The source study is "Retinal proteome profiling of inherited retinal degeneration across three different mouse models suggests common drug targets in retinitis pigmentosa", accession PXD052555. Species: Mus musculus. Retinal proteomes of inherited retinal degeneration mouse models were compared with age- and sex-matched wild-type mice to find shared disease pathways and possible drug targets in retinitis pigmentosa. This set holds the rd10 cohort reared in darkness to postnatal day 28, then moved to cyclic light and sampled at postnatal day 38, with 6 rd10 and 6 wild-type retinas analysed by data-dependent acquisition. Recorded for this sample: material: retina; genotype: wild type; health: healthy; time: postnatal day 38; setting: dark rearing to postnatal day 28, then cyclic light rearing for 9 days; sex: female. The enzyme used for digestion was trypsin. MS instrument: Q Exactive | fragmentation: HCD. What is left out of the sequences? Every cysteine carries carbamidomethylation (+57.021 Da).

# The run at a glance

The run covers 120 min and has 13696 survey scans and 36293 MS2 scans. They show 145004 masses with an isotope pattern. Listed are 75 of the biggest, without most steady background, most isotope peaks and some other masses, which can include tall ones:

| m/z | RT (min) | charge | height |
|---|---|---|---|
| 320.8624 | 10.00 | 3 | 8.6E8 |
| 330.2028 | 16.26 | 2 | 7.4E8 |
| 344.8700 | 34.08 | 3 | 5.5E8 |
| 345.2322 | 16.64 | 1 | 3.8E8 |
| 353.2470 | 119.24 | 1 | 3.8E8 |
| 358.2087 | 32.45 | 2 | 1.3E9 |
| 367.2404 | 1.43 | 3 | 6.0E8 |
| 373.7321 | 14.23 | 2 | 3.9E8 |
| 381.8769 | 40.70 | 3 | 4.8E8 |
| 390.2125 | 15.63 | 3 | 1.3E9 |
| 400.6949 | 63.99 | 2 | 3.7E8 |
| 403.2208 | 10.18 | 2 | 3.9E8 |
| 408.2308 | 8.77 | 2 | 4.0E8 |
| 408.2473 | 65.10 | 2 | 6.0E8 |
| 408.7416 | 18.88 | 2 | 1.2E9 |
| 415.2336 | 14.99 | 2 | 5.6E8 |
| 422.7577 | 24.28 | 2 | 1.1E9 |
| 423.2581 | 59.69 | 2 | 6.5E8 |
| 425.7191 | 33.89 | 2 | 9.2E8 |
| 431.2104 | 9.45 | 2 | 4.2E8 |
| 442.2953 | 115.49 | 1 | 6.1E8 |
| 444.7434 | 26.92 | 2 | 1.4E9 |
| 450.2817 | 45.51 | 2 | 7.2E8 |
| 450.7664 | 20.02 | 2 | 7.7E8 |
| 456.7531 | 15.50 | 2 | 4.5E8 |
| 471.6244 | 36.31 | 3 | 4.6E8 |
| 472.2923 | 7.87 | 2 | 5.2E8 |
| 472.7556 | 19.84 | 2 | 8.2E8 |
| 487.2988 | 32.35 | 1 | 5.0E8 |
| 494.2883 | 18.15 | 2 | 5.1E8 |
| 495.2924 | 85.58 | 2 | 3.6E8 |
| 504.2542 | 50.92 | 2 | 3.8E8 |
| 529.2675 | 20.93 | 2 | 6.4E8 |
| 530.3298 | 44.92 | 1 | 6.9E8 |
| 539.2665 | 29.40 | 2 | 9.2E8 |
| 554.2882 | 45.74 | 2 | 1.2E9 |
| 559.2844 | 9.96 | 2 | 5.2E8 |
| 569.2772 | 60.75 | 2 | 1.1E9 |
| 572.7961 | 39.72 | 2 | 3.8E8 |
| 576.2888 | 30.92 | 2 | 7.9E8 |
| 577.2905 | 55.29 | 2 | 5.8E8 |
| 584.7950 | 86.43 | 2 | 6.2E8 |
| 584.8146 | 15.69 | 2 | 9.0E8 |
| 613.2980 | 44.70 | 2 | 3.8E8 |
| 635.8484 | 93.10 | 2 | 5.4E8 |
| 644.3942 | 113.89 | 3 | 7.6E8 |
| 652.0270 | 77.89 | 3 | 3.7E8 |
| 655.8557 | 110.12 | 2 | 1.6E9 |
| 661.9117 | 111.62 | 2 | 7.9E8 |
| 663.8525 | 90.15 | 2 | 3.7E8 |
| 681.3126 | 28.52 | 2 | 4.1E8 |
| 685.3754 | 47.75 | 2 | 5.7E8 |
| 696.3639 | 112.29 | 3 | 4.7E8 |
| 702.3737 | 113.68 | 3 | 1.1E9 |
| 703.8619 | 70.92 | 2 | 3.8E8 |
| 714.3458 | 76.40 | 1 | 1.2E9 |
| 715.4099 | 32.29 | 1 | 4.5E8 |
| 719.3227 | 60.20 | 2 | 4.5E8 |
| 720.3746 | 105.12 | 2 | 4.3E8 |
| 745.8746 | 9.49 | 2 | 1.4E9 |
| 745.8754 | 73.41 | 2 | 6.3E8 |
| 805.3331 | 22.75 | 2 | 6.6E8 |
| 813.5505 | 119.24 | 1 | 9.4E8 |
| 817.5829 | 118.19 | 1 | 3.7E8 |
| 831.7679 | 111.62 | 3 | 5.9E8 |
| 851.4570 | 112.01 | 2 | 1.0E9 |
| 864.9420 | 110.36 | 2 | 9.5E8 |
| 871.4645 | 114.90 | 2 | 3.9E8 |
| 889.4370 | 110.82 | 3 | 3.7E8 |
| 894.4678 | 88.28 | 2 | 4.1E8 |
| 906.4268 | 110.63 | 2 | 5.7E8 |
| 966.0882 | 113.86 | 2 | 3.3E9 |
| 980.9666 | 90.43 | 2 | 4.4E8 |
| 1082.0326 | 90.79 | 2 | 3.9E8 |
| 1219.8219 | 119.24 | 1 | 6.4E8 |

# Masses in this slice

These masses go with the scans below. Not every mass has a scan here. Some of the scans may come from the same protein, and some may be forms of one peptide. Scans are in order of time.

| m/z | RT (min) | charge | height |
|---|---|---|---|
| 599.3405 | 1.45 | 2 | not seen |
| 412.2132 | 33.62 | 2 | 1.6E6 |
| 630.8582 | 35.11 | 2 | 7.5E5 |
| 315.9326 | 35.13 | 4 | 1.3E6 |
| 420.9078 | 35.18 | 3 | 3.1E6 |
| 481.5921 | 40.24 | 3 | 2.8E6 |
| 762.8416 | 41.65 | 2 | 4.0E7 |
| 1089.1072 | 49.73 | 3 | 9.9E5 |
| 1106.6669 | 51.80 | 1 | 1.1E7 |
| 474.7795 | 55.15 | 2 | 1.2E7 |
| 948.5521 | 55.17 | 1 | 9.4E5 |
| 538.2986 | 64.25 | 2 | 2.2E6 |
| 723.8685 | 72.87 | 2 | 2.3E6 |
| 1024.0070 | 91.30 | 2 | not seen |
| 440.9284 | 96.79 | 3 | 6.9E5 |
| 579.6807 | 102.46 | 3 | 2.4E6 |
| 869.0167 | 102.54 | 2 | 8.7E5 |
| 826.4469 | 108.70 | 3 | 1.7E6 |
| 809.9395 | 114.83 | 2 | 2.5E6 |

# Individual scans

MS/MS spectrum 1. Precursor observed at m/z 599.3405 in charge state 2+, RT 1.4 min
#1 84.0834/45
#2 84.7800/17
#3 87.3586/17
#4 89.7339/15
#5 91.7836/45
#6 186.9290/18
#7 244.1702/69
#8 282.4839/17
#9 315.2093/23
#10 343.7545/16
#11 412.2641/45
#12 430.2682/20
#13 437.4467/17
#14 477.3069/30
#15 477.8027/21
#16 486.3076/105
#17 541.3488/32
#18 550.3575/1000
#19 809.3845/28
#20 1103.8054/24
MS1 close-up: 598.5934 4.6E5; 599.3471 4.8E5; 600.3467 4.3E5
Labelled peaks: no ion series assigned
Peptide candidates: unknown

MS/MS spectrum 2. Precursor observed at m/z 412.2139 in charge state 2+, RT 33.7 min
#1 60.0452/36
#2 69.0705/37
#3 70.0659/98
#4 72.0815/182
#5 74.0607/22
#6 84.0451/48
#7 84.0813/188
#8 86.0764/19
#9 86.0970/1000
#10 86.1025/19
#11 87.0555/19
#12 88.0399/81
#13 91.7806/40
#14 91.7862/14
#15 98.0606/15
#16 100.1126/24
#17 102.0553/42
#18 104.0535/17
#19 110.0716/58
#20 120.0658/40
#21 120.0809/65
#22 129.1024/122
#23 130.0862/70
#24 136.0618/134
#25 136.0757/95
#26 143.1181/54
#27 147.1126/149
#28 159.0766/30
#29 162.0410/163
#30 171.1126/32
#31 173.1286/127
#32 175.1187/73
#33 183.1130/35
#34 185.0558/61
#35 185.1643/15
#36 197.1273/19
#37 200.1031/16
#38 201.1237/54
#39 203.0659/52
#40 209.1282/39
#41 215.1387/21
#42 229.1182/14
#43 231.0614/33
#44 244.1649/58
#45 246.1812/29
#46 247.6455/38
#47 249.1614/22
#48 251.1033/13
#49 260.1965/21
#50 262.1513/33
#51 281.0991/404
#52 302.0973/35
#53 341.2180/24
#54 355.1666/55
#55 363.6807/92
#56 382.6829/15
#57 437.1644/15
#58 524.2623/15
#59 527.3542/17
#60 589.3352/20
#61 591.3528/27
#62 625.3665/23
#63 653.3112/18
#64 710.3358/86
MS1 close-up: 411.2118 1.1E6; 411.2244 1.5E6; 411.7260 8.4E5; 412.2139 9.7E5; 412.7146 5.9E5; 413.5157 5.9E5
Labelled peaks: 86.10 (immonium L/I) | 84.08 (immonium K-NH3) | 72.08 (immonium V) | 147.11 (y_1) | 129.10 (y_1-H2O) | 136.08 (immonium Y) | 710.34 (y_6) | 88.04 (immonium D) | 130.09 (y_1-NH3) | 143.12 (a_2) | 84.05 (immonium E-H2O) | 102.06 (immonium E) | 302.10 (GED internal) | 171.11 (b_2) | 246.18 (y_2) | 653.31 (y_5)
Peptide candidates:
- IGEDYVK (prob. 99%)
Protein: Glycogen phosphorylase, liver form (Pygl, Q9ET01)

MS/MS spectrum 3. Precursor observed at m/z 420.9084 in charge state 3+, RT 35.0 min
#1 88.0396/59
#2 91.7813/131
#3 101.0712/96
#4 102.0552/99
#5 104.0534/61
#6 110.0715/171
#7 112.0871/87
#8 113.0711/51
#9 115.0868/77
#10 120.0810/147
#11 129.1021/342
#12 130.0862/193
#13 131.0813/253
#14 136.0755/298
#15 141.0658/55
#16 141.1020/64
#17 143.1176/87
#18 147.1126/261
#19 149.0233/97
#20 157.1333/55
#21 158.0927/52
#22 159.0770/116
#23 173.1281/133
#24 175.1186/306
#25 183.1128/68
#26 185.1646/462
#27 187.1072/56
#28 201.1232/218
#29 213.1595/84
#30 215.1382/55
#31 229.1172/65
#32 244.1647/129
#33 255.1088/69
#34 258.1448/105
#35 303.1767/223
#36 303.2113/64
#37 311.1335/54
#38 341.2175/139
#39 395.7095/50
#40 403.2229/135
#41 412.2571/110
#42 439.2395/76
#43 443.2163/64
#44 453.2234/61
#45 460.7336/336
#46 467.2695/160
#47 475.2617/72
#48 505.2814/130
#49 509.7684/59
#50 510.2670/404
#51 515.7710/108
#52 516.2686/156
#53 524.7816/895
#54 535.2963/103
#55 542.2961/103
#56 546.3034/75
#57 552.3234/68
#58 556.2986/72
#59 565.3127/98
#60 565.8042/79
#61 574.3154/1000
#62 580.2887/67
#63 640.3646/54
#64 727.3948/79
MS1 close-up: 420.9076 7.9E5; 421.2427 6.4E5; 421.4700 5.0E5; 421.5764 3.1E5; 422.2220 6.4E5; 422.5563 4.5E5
Labelled peaks: 574.32 (y_9++) | 524.78 (y_8++) | 185.16 (a_2) | 129.10 (y_1-H2O) | 147.11 (y_1) | 130.09 (y_1-NH3) | 467.27 (y_7++) | 516.27 (y_8-NH3++) | 515.77 (y_8-H2O++) | 535.30 (y_4) | 102.06 (immonium E) | 565.31 (y_9-H2O++) | 112.09 (immonium R-NH3) | 213.16 (b_2) | 565.80 (y_9-NH3++) | 303.21 (y_2) | 104.05 (immonium M) | 88.04 (immonium D)
Peptide candidates:
- LVDRLETMRK (prob. 99%)
Protein: Rabphilin-3A (Rph3a, P47708)

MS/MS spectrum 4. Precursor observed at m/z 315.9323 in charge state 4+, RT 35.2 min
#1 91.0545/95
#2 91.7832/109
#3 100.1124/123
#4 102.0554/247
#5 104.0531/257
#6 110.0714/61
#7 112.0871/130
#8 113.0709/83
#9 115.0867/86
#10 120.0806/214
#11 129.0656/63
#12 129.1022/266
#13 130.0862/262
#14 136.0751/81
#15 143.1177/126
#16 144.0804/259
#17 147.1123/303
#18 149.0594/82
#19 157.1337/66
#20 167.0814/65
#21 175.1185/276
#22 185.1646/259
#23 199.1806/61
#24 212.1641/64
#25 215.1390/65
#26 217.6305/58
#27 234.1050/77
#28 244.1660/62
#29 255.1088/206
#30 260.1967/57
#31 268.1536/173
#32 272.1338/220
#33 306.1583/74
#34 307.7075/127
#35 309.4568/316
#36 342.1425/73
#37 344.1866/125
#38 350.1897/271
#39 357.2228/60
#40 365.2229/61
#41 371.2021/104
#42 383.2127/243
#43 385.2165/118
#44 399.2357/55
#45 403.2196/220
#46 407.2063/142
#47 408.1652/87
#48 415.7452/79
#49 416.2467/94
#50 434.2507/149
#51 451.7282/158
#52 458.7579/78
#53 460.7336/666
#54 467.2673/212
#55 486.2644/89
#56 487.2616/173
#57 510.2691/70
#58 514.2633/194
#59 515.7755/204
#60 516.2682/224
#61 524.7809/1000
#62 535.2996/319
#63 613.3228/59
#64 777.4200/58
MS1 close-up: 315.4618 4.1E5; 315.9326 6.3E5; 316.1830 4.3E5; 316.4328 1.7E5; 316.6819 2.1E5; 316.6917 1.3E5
Same neutral mass as scan 3, at another charge and at about the same time. The peaks in common include scan 3's y_1, y_4, y_7++ and y_8++.
Labelled peaks: 524.78 (y_8++) | 535.30 (y_4) | 147.11 (y_1) | 350.19 (y_8+++) | 129.10 (y_1-H2O) | 130.09 (y_1-NH3) | 185.16 (a_2) | 104.05 (immonium M) | 102.06 (immonium E) | 383.21 (y_9+++) | 516.27 (y_8-NH3++) | 467.27 (y_7++) | 515.78 (y_8-H2O++) | 514.26 (DRLE internal) | 268.15 (y_4++) | 434.25 (y_3) | 112.09 (immonium R-NH3) | 385.22 (DRL internal) | 371.20 (VDR internal) | 458.76 (y_7-NH3++) | 217.63 (y_3++) | 777.42 (y_6) | 399.24 (RLE internal)
Peptide candidates:
- LVDRLETMRK (prob. 99%)
Protein: Rabphilin-3A (Rph3a, P47708)

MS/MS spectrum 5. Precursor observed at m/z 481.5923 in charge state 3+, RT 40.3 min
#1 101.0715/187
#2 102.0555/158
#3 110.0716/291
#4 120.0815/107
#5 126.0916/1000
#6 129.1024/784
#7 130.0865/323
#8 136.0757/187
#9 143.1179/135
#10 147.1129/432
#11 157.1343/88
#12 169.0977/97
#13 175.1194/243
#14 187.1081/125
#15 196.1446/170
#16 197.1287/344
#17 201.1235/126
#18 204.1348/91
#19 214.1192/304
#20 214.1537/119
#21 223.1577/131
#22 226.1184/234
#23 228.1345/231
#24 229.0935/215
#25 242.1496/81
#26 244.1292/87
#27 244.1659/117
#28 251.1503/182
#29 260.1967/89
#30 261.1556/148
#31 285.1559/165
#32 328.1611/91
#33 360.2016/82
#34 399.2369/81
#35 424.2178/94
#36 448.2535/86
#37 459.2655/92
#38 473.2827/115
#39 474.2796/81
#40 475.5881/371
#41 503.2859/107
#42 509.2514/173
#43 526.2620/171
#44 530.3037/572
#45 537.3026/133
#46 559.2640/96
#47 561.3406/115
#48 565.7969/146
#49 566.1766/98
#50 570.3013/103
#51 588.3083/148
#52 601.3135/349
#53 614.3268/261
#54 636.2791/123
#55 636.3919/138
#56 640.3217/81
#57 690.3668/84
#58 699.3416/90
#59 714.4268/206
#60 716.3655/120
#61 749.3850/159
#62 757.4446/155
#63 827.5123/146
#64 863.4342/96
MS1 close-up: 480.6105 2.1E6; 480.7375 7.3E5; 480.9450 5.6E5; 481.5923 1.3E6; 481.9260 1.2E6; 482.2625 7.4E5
Labelled peaks: 129.10 (y_1-H2O) | 147.11 (y_1) | 475.59 (parent-H2O+++) | 601.31 (y_10++) | 130.09 (y_1-NH3) | 101.07 (a_1) | 509.25 (y_8++) | 526.26 (b_9-H2O++) | 102.06 (immonium E) | 261.16 (y_2) | 565.80 (y_9++) | 214.15 (a_2) | 503.29 (y_4) | 244.13 (y_2-NH3) | 242.15 (b_2) | 640.32 (b_11-NH3++)
Peptide candidates:
- QLAIRNDEELNK (prob. 99%)
Protein: Histone H2AX (H2ax, P27661) (or a close relative)

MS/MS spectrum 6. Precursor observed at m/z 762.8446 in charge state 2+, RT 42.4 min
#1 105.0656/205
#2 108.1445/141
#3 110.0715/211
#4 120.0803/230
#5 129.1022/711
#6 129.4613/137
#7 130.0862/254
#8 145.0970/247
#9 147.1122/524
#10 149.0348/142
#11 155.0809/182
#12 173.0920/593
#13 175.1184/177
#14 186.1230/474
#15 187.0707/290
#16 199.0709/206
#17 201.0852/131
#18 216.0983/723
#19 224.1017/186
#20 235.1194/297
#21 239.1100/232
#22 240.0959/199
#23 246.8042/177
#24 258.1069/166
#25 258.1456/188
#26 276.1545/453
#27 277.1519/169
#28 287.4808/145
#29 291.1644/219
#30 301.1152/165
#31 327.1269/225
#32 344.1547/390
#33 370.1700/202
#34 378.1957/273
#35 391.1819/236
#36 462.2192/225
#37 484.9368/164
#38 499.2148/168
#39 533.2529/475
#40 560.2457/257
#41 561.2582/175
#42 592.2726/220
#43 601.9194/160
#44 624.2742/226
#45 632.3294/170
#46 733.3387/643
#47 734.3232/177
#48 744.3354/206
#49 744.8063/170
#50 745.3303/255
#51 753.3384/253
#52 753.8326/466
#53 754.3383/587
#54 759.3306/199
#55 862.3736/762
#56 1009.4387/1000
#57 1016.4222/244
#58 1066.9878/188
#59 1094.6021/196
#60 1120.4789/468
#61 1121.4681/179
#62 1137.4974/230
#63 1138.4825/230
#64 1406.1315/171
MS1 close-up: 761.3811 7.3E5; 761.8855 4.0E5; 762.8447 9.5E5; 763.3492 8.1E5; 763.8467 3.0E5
Labelled peaks: 1009.44 (y_9) | 862.37 (y_8) | 216.10 (SQ internal) | 129.10 (y_1-H2O) | 733.34 (y_7) | 173.09 (b_2) | 754.34 (parent-NH3++) | 147.11 (y_1) | 533.25 (y_5) | 1120.48 (y_10-NH3) | 753.83 (parent-H2O++) | 276.15 (y_2) | 344.15 (SQQ internal) | 187.07 (AD internal) | 560.25 (y_10-H2O++) | 130.09 (y_1-NH3) | 145.10 (a_2) | 391.18 (y_3) | 1137.50 (y_10) | 120.08 (immonium F) | 624.27 (y_11-H2O++) | 462.22 (y_4) | 370.17 (b_4-H2O) | 258.15 (y_2-H2O) | 155.08 (b_2-H2O) | 499.21 (b_5-NH3) | 258.11 (AAD internal) | 201.09 (EA internal)
Peptide candidates:
- ATSQQFEAEAADEK (prob. 99%)
Protein: Tetratricopeptide repeat protein 33 (Ttc33, Q9D6K7)

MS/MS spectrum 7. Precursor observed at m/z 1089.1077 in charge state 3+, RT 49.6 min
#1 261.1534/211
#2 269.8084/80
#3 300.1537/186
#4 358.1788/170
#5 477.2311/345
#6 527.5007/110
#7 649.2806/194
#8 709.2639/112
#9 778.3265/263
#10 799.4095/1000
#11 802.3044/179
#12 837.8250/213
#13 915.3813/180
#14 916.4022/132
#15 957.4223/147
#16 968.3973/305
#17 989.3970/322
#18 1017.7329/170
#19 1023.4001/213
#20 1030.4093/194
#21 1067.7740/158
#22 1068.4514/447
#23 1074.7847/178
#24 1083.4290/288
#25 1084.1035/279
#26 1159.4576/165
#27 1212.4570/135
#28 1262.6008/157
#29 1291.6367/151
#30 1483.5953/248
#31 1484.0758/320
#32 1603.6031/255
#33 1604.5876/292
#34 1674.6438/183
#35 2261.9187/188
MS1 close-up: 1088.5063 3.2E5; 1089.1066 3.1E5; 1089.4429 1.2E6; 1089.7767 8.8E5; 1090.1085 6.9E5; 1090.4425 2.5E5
Labelled peaks: 477.23 (y_4) | 989.40 (y_27+++) | 1083.43 (parent-NH3+++) | 778.33 (y_7) | 1603.60 (y_14) | 1483.60 (y_27++) | 837.83 (y_15++) | 261.15 (y_2) | 1030.41 (y_9) | 649.28 (y_6) | 300.15 (b_3) | 1674.64 (y_15) | 915.38 (y_8) | 802.30 (y_14++) | 358.18 (PLM[+15.9949] internal) | 1159.46 (y_10) | 1067.77 (parent-CH4SO+++) | 957.42 (b_9) | 1212.46 (y_22++) | 709.26 (y_12++)
Peptide candidates:
- TPTPLM[+15.9949]ANDSTETSEAGEEEEDHEGDSENK (prob. 90%)
Protein: Synaptic vesicle membrane protein VAT-1 homolog-like (Vat1l, Q80TB8)

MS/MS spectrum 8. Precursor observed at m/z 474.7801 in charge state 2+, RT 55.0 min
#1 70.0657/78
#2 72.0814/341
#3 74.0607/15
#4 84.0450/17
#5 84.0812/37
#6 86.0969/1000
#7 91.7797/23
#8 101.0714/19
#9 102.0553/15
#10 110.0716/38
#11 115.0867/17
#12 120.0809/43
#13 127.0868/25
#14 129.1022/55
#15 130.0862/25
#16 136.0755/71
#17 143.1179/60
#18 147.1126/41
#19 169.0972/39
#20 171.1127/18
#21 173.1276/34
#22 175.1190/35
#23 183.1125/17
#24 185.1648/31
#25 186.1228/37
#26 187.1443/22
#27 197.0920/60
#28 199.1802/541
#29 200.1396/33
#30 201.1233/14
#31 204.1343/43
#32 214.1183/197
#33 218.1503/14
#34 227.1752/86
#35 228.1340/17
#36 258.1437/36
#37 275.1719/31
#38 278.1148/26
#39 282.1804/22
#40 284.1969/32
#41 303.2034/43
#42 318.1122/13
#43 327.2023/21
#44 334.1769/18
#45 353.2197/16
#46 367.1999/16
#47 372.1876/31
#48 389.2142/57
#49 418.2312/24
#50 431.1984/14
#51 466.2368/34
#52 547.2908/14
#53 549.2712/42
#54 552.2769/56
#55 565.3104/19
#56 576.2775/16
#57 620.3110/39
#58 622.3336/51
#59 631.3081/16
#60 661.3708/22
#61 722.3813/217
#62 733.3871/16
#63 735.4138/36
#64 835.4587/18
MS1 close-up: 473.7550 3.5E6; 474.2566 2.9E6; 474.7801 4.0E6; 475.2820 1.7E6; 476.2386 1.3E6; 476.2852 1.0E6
Labelled peaks: 86.10 (immonium L/I) | 199.18 (a_2) | 722.38 (y_6) | 227.18 (b_2) | 136.08 (immonium Y) | 143.12 (IG-CO internal) | 389.21 (y_3) | 552.28 (y_4) | 129.10 (y_1-H2O) | 147.11 (y_1) | 84.08 (immonium K-NH3) | 258.14 (y_2-NH3) | 284.20 (b_3) | 372.19 (y_3-NH3) | 275.17 (y_2) | 278.11 (YN internal) | 130.09 (y_1-NH3) | 101.07 (immonium Q) | 334.18 (GLY internal) | 835.46 (y_7) | 171.11 (IG internal) | 84.05 (immonium Q-NH3)
Peptide candidates:
- LIGLYNQK (prob. 99%)
Protein: Synaptic vesicle membrane protein VAT-1 homolog-like (Vat1l, Q80TB8)
Looks chimeric with: VNLAMDVGK [z=2] - 204.13 (y_2) | 214.12 (b_2) | 303.20 (y_3) | 327.20 (b_3) | 418.23 (y_4) | 549.27 (y_5) | 620.31 (y_6) | 733.39 (y_7)

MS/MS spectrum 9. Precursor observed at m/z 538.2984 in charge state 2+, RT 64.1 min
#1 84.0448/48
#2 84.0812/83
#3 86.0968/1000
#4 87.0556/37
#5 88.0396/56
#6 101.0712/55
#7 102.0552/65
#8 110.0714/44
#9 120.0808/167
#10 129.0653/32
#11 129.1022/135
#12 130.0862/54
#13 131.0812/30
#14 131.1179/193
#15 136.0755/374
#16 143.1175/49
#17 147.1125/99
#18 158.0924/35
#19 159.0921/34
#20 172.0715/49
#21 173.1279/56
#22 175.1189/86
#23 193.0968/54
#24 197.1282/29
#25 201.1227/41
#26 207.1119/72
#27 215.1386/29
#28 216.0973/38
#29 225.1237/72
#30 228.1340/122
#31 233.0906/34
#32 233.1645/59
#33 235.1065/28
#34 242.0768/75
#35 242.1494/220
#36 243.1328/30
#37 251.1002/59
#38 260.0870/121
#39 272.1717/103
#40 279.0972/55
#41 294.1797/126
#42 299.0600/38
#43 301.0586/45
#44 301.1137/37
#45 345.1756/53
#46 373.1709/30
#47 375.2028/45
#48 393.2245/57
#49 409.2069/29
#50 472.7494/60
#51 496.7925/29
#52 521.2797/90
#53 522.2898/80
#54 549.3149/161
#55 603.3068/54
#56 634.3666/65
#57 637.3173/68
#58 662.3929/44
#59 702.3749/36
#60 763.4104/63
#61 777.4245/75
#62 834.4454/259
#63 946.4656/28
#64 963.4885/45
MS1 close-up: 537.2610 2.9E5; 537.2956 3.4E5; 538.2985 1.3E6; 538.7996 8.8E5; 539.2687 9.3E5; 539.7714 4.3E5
Labelled peaks: 86.10 (immonium L/I) | 834.45 (y_7) | 242.15 (b_2) | 120.08 (immonium F) | 521.28 (y_4) | 175.12 (y_1) | 225.12 (b_2-NH3) | 634.37 (y_5) | 102.06 (immonium E) | 763.41 (y_6) | 472.75 (y_8-H2O++) | 101.07 (immonium Q) | 84.04 (immonium E-H2O) | 702.37 (b_6) | 158.09 (y_1-NH3)
Peptide candidates:
- LQAEIFQAR (prob. 99%)
Protein: Apolipoprotein E (Apoe, P08226)
Looks chimeric with: NGEDLGVAFR [z=2] - 172.07 (b_2) | 301.11 (b_3) | 393.22 (y_3) | 549.31 (y_5) | 662.39 (y_6) | 777.42 (y_7) | 963.49 (y_9)

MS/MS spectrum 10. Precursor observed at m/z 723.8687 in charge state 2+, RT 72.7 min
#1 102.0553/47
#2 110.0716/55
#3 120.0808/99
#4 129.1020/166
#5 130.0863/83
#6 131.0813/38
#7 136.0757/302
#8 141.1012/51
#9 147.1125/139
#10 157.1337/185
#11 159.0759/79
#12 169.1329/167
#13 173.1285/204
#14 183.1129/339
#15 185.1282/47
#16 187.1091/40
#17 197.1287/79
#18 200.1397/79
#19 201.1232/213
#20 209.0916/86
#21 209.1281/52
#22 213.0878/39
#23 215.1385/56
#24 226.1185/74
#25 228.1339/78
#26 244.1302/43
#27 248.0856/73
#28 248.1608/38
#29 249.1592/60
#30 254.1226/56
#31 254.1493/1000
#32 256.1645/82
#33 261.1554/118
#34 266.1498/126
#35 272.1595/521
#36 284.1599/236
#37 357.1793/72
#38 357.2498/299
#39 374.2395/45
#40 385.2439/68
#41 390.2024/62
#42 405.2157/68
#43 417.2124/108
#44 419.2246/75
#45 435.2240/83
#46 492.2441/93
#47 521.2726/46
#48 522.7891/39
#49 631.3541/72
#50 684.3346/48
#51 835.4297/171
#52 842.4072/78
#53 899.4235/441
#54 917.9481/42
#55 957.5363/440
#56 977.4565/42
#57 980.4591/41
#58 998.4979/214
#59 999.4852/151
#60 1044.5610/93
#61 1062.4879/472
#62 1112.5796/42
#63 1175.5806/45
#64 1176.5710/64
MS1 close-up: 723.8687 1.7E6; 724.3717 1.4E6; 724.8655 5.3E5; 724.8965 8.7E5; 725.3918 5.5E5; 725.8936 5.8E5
Labelled peaks: 254.15 (b_3-H2O) | 272.16 (b_3) | 1062.49 (y_9) | 899.42 (y_8) | 183.11 (b_2-H2O) | 136.08 (immonium Y) | 357.25 (a_4) | 998.50 (y_9-CH4SO) | 201.12 (b_2) | 173.13 (a_2) | 157.13 (AI-CO internal) | 835.43 (y_8-CH4SO) | 129.10 (y_1-H2O) | 147.11 (y_1) | 261.16 (y_2) | 435.22 (SAIY internal) | 130.09 (y_1-NH3) | 159.08 (SA internal) | 200.14 (LN-CO internal) | 842.41 (y_7) | 228.13 (LN internal) | 385.24 (b_4) | 405.22 (AIYG internal) | 684.33 (y_5) | 185.13 (AI internal) | 521.27 (y_4) | 1175.58 (y_10) | 374.24 (y_3) | 244.13 (y_2-NH3) | 131.08 (SA-CO internal)
Peptide candidates:
- LSAIYGGTYM[+15.9949]LNK (prob. 99%)
Protein: Rab GDP dissociation inhibitor alpha (Gdi1, P50396) (or a close relative)

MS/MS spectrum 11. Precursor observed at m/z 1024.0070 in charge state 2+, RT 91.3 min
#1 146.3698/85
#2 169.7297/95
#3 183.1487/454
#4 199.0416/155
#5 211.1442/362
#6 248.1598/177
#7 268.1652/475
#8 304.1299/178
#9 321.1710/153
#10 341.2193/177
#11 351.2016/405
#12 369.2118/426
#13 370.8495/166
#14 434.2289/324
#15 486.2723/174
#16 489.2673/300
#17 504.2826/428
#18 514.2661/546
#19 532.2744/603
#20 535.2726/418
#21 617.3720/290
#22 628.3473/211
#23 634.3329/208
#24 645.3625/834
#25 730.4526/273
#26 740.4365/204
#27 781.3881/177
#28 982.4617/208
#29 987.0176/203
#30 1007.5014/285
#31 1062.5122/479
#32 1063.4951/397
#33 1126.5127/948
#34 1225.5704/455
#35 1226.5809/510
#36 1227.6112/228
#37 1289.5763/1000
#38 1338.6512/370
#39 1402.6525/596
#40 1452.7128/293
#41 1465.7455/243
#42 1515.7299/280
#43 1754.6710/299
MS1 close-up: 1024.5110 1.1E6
Labelled peaks: 1289.58 (y_12) | 1126.51 (y_11) | 645.36 (b_6) | 532.27 (b_5) | 1402.65 (y_13) | 514.27 (b_5-H2O) | 1226.58 (y_12-CH4SO isotope) | 1062.51 (y_11-CH4SO) | 268.17 (b_3) | 1225.57 (y_12-CH4SO) | 183.15 (a_2) | 504.28 (a_5) | 369.21 (b_4) | 535.27 (y_5) | 351.20 (b_4-H2O) | 1338.65 (y_13-CH4SO) | 211.14 (b_2) | 434.23 (y_4) | 1515.73 (y_14) | 982.46 (y_9) | 634.33 (y_6) | 740.44 (b_7-H2O) | 248.16 (y_2) | 781.39 (y_7) | 341.22 (a_4)
Peptide candidates:
- PLGTYILYGSSNM[+15.9949]VTGETK (prob. 99%)
Protein: Synaptic vesicle membrane protein VAT-1 homolog-like (Vat1l, Q80TB8)

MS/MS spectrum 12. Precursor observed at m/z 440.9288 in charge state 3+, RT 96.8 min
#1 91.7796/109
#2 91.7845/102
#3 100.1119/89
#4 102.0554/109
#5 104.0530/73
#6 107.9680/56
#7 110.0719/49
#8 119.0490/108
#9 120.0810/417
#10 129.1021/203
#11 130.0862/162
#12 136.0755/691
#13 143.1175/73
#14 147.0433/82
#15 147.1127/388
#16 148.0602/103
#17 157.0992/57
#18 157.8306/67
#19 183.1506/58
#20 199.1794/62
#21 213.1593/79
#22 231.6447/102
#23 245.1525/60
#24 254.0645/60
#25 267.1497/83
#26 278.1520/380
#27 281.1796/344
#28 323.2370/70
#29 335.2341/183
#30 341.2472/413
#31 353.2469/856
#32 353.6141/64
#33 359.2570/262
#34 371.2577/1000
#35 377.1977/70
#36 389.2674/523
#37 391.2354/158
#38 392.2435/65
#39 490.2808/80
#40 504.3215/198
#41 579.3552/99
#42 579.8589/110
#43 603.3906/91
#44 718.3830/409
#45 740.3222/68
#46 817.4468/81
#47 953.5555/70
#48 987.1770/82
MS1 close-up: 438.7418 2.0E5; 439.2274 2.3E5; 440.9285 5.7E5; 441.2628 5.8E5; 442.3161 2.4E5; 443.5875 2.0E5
Labelled peaks: 136.08 (immonium Y) | 718.38 (b_6) | 147.11 (y_1) | 278.15 (y_2) | 129.10 (y_1-H2O) | 504.32 (y_4) | 130.09 (y_1-NH3) | 391.24 (y_3) | 579.86 (y_10++ isotope) | 102.06 (immonium E) | 579.36 (y_10++) | 603.39 (y_5) | 817.45 (b_7) | 490.28 (b_4) | 104.05 (immonium M) | 377.20 (b_3)
Peptide candidates:
- YGRIVEVLLMK (prob. 99%)
Protein: RNA-binding motif protein, X chromosome (Rbmx, Q9WV02)

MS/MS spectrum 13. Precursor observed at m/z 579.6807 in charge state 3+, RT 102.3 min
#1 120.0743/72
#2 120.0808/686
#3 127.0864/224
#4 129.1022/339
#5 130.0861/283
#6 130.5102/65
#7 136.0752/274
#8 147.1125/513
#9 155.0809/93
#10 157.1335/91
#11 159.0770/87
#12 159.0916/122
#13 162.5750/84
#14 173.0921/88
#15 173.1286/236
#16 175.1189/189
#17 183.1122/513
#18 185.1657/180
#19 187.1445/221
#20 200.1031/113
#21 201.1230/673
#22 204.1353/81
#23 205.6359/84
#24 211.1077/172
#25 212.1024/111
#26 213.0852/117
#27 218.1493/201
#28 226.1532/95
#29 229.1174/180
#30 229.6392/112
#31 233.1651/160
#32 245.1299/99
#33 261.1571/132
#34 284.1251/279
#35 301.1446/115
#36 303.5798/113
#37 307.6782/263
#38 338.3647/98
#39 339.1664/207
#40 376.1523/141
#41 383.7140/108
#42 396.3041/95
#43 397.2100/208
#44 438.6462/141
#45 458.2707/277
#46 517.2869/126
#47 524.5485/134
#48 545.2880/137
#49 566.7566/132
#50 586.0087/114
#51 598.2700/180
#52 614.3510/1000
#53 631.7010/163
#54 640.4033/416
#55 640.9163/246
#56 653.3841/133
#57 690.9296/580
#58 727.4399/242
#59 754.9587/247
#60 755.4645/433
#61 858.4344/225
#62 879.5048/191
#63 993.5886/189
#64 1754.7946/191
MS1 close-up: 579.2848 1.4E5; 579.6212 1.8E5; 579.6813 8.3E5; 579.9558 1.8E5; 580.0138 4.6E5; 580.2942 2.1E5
Labelled peaks: 614.35 (y_6) | 201.12 (a_2) | 690.93 (y_13++) | 147.11 (y_1) | 755.46 (y_14++ isotope) | 640.40 (y_12++) | 129.10 (y_1-H2O) | 130.09 (y_1-NH3) | 284.13 (PGE internal) | 307.68 (y_6++) | 754.96 (y_14++) | 727.44 (y_7) | 397.21 (LPGE internal) | 339.17 (b_3-H2O) | 218.15 (y_2) | 879.50 (b_8-H2O) | 229.12 (b_2) | 211.11 (b_2-H2O) | 383.71 (b_7-H2O++)
Peptide candidates:
- EVQTAVRLLLPGELAK (prob. 90%)
Protein: H2B.U histone 2 (H2bu2, Q9D2U9) (or a close relative)

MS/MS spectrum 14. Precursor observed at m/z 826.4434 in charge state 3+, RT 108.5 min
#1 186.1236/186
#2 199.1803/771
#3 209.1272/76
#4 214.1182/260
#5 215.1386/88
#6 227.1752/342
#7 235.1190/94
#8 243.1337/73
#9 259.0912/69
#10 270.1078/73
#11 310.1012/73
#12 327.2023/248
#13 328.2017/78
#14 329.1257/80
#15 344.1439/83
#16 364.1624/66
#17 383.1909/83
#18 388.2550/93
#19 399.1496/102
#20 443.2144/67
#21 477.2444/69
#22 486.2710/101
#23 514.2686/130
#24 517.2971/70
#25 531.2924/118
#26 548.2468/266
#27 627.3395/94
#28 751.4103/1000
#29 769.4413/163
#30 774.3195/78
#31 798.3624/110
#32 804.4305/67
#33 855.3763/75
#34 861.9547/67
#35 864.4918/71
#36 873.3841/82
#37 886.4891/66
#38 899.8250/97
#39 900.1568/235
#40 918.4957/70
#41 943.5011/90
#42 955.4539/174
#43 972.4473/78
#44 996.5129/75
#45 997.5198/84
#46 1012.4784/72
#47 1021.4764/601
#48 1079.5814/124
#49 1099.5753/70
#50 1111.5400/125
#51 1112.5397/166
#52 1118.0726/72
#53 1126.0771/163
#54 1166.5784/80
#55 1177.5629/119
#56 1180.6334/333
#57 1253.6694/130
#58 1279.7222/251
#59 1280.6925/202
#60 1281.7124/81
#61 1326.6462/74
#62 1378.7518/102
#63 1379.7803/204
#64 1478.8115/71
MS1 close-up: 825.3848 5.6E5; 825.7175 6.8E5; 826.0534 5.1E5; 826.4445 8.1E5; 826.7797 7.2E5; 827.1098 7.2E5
Labelled peaks: 751.41 (y_6) | 199.18 (a_2) | 227.18 (b_2) | 1180.63 (y_10) | 1126.08 (y_20++) | 1079.58 (y_9) | 531.29 (y_9-H2O++) | 1378.75 (y_12) | 388.26 (y_3) | 344.14 (DEV internal) | 864.49 (y_7) | 517.30 (y_4) | 477.24 (IPHE internal) | 443.21 (DEVV internal) | 364.16 (PHE internal)
Peptide candidates:
- LIEESAIDEVVVTNTIPHEIQK (prob. 90%)
Protein: Phosphoribosyl pyrophosphate synthase-associated protein 2 (Prpsap2, Q8R574)

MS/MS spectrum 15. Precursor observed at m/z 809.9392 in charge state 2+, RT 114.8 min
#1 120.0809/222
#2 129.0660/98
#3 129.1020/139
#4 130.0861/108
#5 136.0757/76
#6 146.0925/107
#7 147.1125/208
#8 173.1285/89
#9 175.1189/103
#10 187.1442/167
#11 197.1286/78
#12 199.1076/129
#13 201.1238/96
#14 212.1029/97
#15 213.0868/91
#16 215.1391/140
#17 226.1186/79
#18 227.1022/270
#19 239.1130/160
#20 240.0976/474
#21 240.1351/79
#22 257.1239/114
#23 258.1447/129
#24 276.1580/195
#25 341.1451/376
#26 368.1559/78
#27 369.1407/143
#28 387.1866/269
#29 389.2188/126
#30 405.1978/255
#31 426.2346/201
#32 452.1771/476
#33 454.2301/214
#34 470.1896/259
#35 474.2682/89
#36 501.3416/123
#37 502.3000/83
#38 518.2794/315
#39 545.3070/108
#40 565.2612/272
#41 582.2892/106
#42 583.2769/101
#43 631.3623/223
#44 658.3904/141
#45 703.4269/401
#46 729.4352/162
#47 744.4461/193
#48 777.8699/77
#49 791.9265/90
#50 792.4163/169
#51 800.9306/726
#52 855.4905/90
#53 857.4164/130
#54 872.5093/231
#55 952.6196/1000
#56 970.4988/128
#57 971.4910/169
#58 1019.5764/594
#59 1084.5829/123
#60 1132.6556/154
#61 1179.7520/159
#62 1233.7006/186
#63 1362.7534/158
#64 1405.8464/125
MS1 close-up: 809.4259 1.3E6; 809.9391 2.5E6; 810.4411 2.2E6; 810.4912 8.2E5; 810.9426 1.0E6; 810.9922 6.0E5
Labelled peaks: 800.93 (parent-H2O++) | 1019.58 (y_8) | 240.10 (b_2-NH3) | 518.28 (y_4) | 387.19 (y_3-H2O) | 470.19 (b_4-NH3) | 405.20 (y_3) | 872.51 (y_7) | 631.36 (y_5) | 120.08 (immonium F) | 147.11 (y_1) | 276.16 (y_2) | 744.45 (y_6) | 1233.70 (y_10) | 971.49 (b_8-NH3) | 187.14 (TL-CO internal) | 239.11 (b_2-H2O) | 1362.75 (y_11) | 1132.66 (y_9) | 369.14 (b_3-NH3) | 215.14 (TL internal) | 129.10 (y_1-H2O) | 857.42 (b_7-H2O) | 258.14 (y_2-H2O) | 970.50 (b_8-H2O) | 389.22 (LFQ internal) | 1084.58 (b_9-NH3) | 257.12 (b_2) | 130.09 (y_1-NH3) | 582.29 (b_5-H2O) | 583.28 (b_5-NH3) | 855.49 (y_7-NH3) | 502.30 (LFQL internal) | 197.13 (TL-H2O internal) | 368.16 (b_3-H2O)
Peptide candidates:
- QQETLFQLLIEEK (prob. 99%)
Protein: Inositol polyphosphate 1-phosphatase (Inpp1, P49442)

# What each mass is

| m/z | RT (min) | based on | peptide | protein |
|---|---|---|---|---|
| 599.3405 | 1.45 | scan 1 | unknown | - |
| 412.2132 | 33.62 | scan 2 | IGEDYVK | Pygl |
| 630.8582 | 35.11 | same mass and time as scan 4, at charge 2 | LVDRLETMRK | Rph3a |
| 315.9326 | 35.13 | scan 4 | LVDRLETMRK | Rph3a |
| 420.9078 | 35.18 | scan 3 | LVDRLETMRK | Rph3a |
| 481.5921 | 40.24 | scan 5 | QLAIRNDEELNK | H2ax (or a close relative) |
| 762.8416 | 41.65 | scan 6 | ATSQQFEAEAADEK | Ttc33 |
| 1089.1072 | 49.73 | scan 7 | TPTPLM[+15.9949]ANDSTETSEAGEEEEDHEGDSENK | Vat1l |
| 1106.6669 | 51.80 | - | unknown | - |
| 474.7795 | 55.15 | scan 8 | LIGLYNQK | Vat1l |
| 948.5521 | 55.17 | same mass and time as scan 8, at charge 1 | LIGLYNQK | Vat1l |
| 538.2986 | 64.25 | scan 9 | LQAEIFQAR | Apoe |
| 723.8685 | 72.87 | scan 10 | LSAIYGGTYM[+15.9949]LNK | Gdi1 (or a close relative) |
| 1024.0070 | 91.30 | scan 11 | PLGTYILYGSSNM[+15.9949]VTGETK | Vat1l |
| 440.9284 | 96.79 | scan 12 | YGRIVEVLLMK | Rbmx |
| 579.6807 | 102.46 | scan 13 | EVQTAVRLLLPGELAK | H2bu2 (or a close relative) |
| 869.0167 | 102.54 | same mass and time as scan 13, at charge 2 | EVQTAVRLLLPGELAK | H2bu2 (or a close relative) |
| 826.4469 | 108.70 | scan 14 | LIEESAIDEVVVTNTIPHEIQK | Prpsap2 |
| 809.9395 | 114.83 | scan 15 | QQETLFQLLIEEK | Inpp1 |

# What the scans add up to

- Scans 7, 8 and 11: 3 peptides of Synaptic vesicle membrane protein VAT-1 homolog-like (Vat1l, Q80TB8). These scans cover residues 266-284, 336-343 and 381-410 of its 417 residues.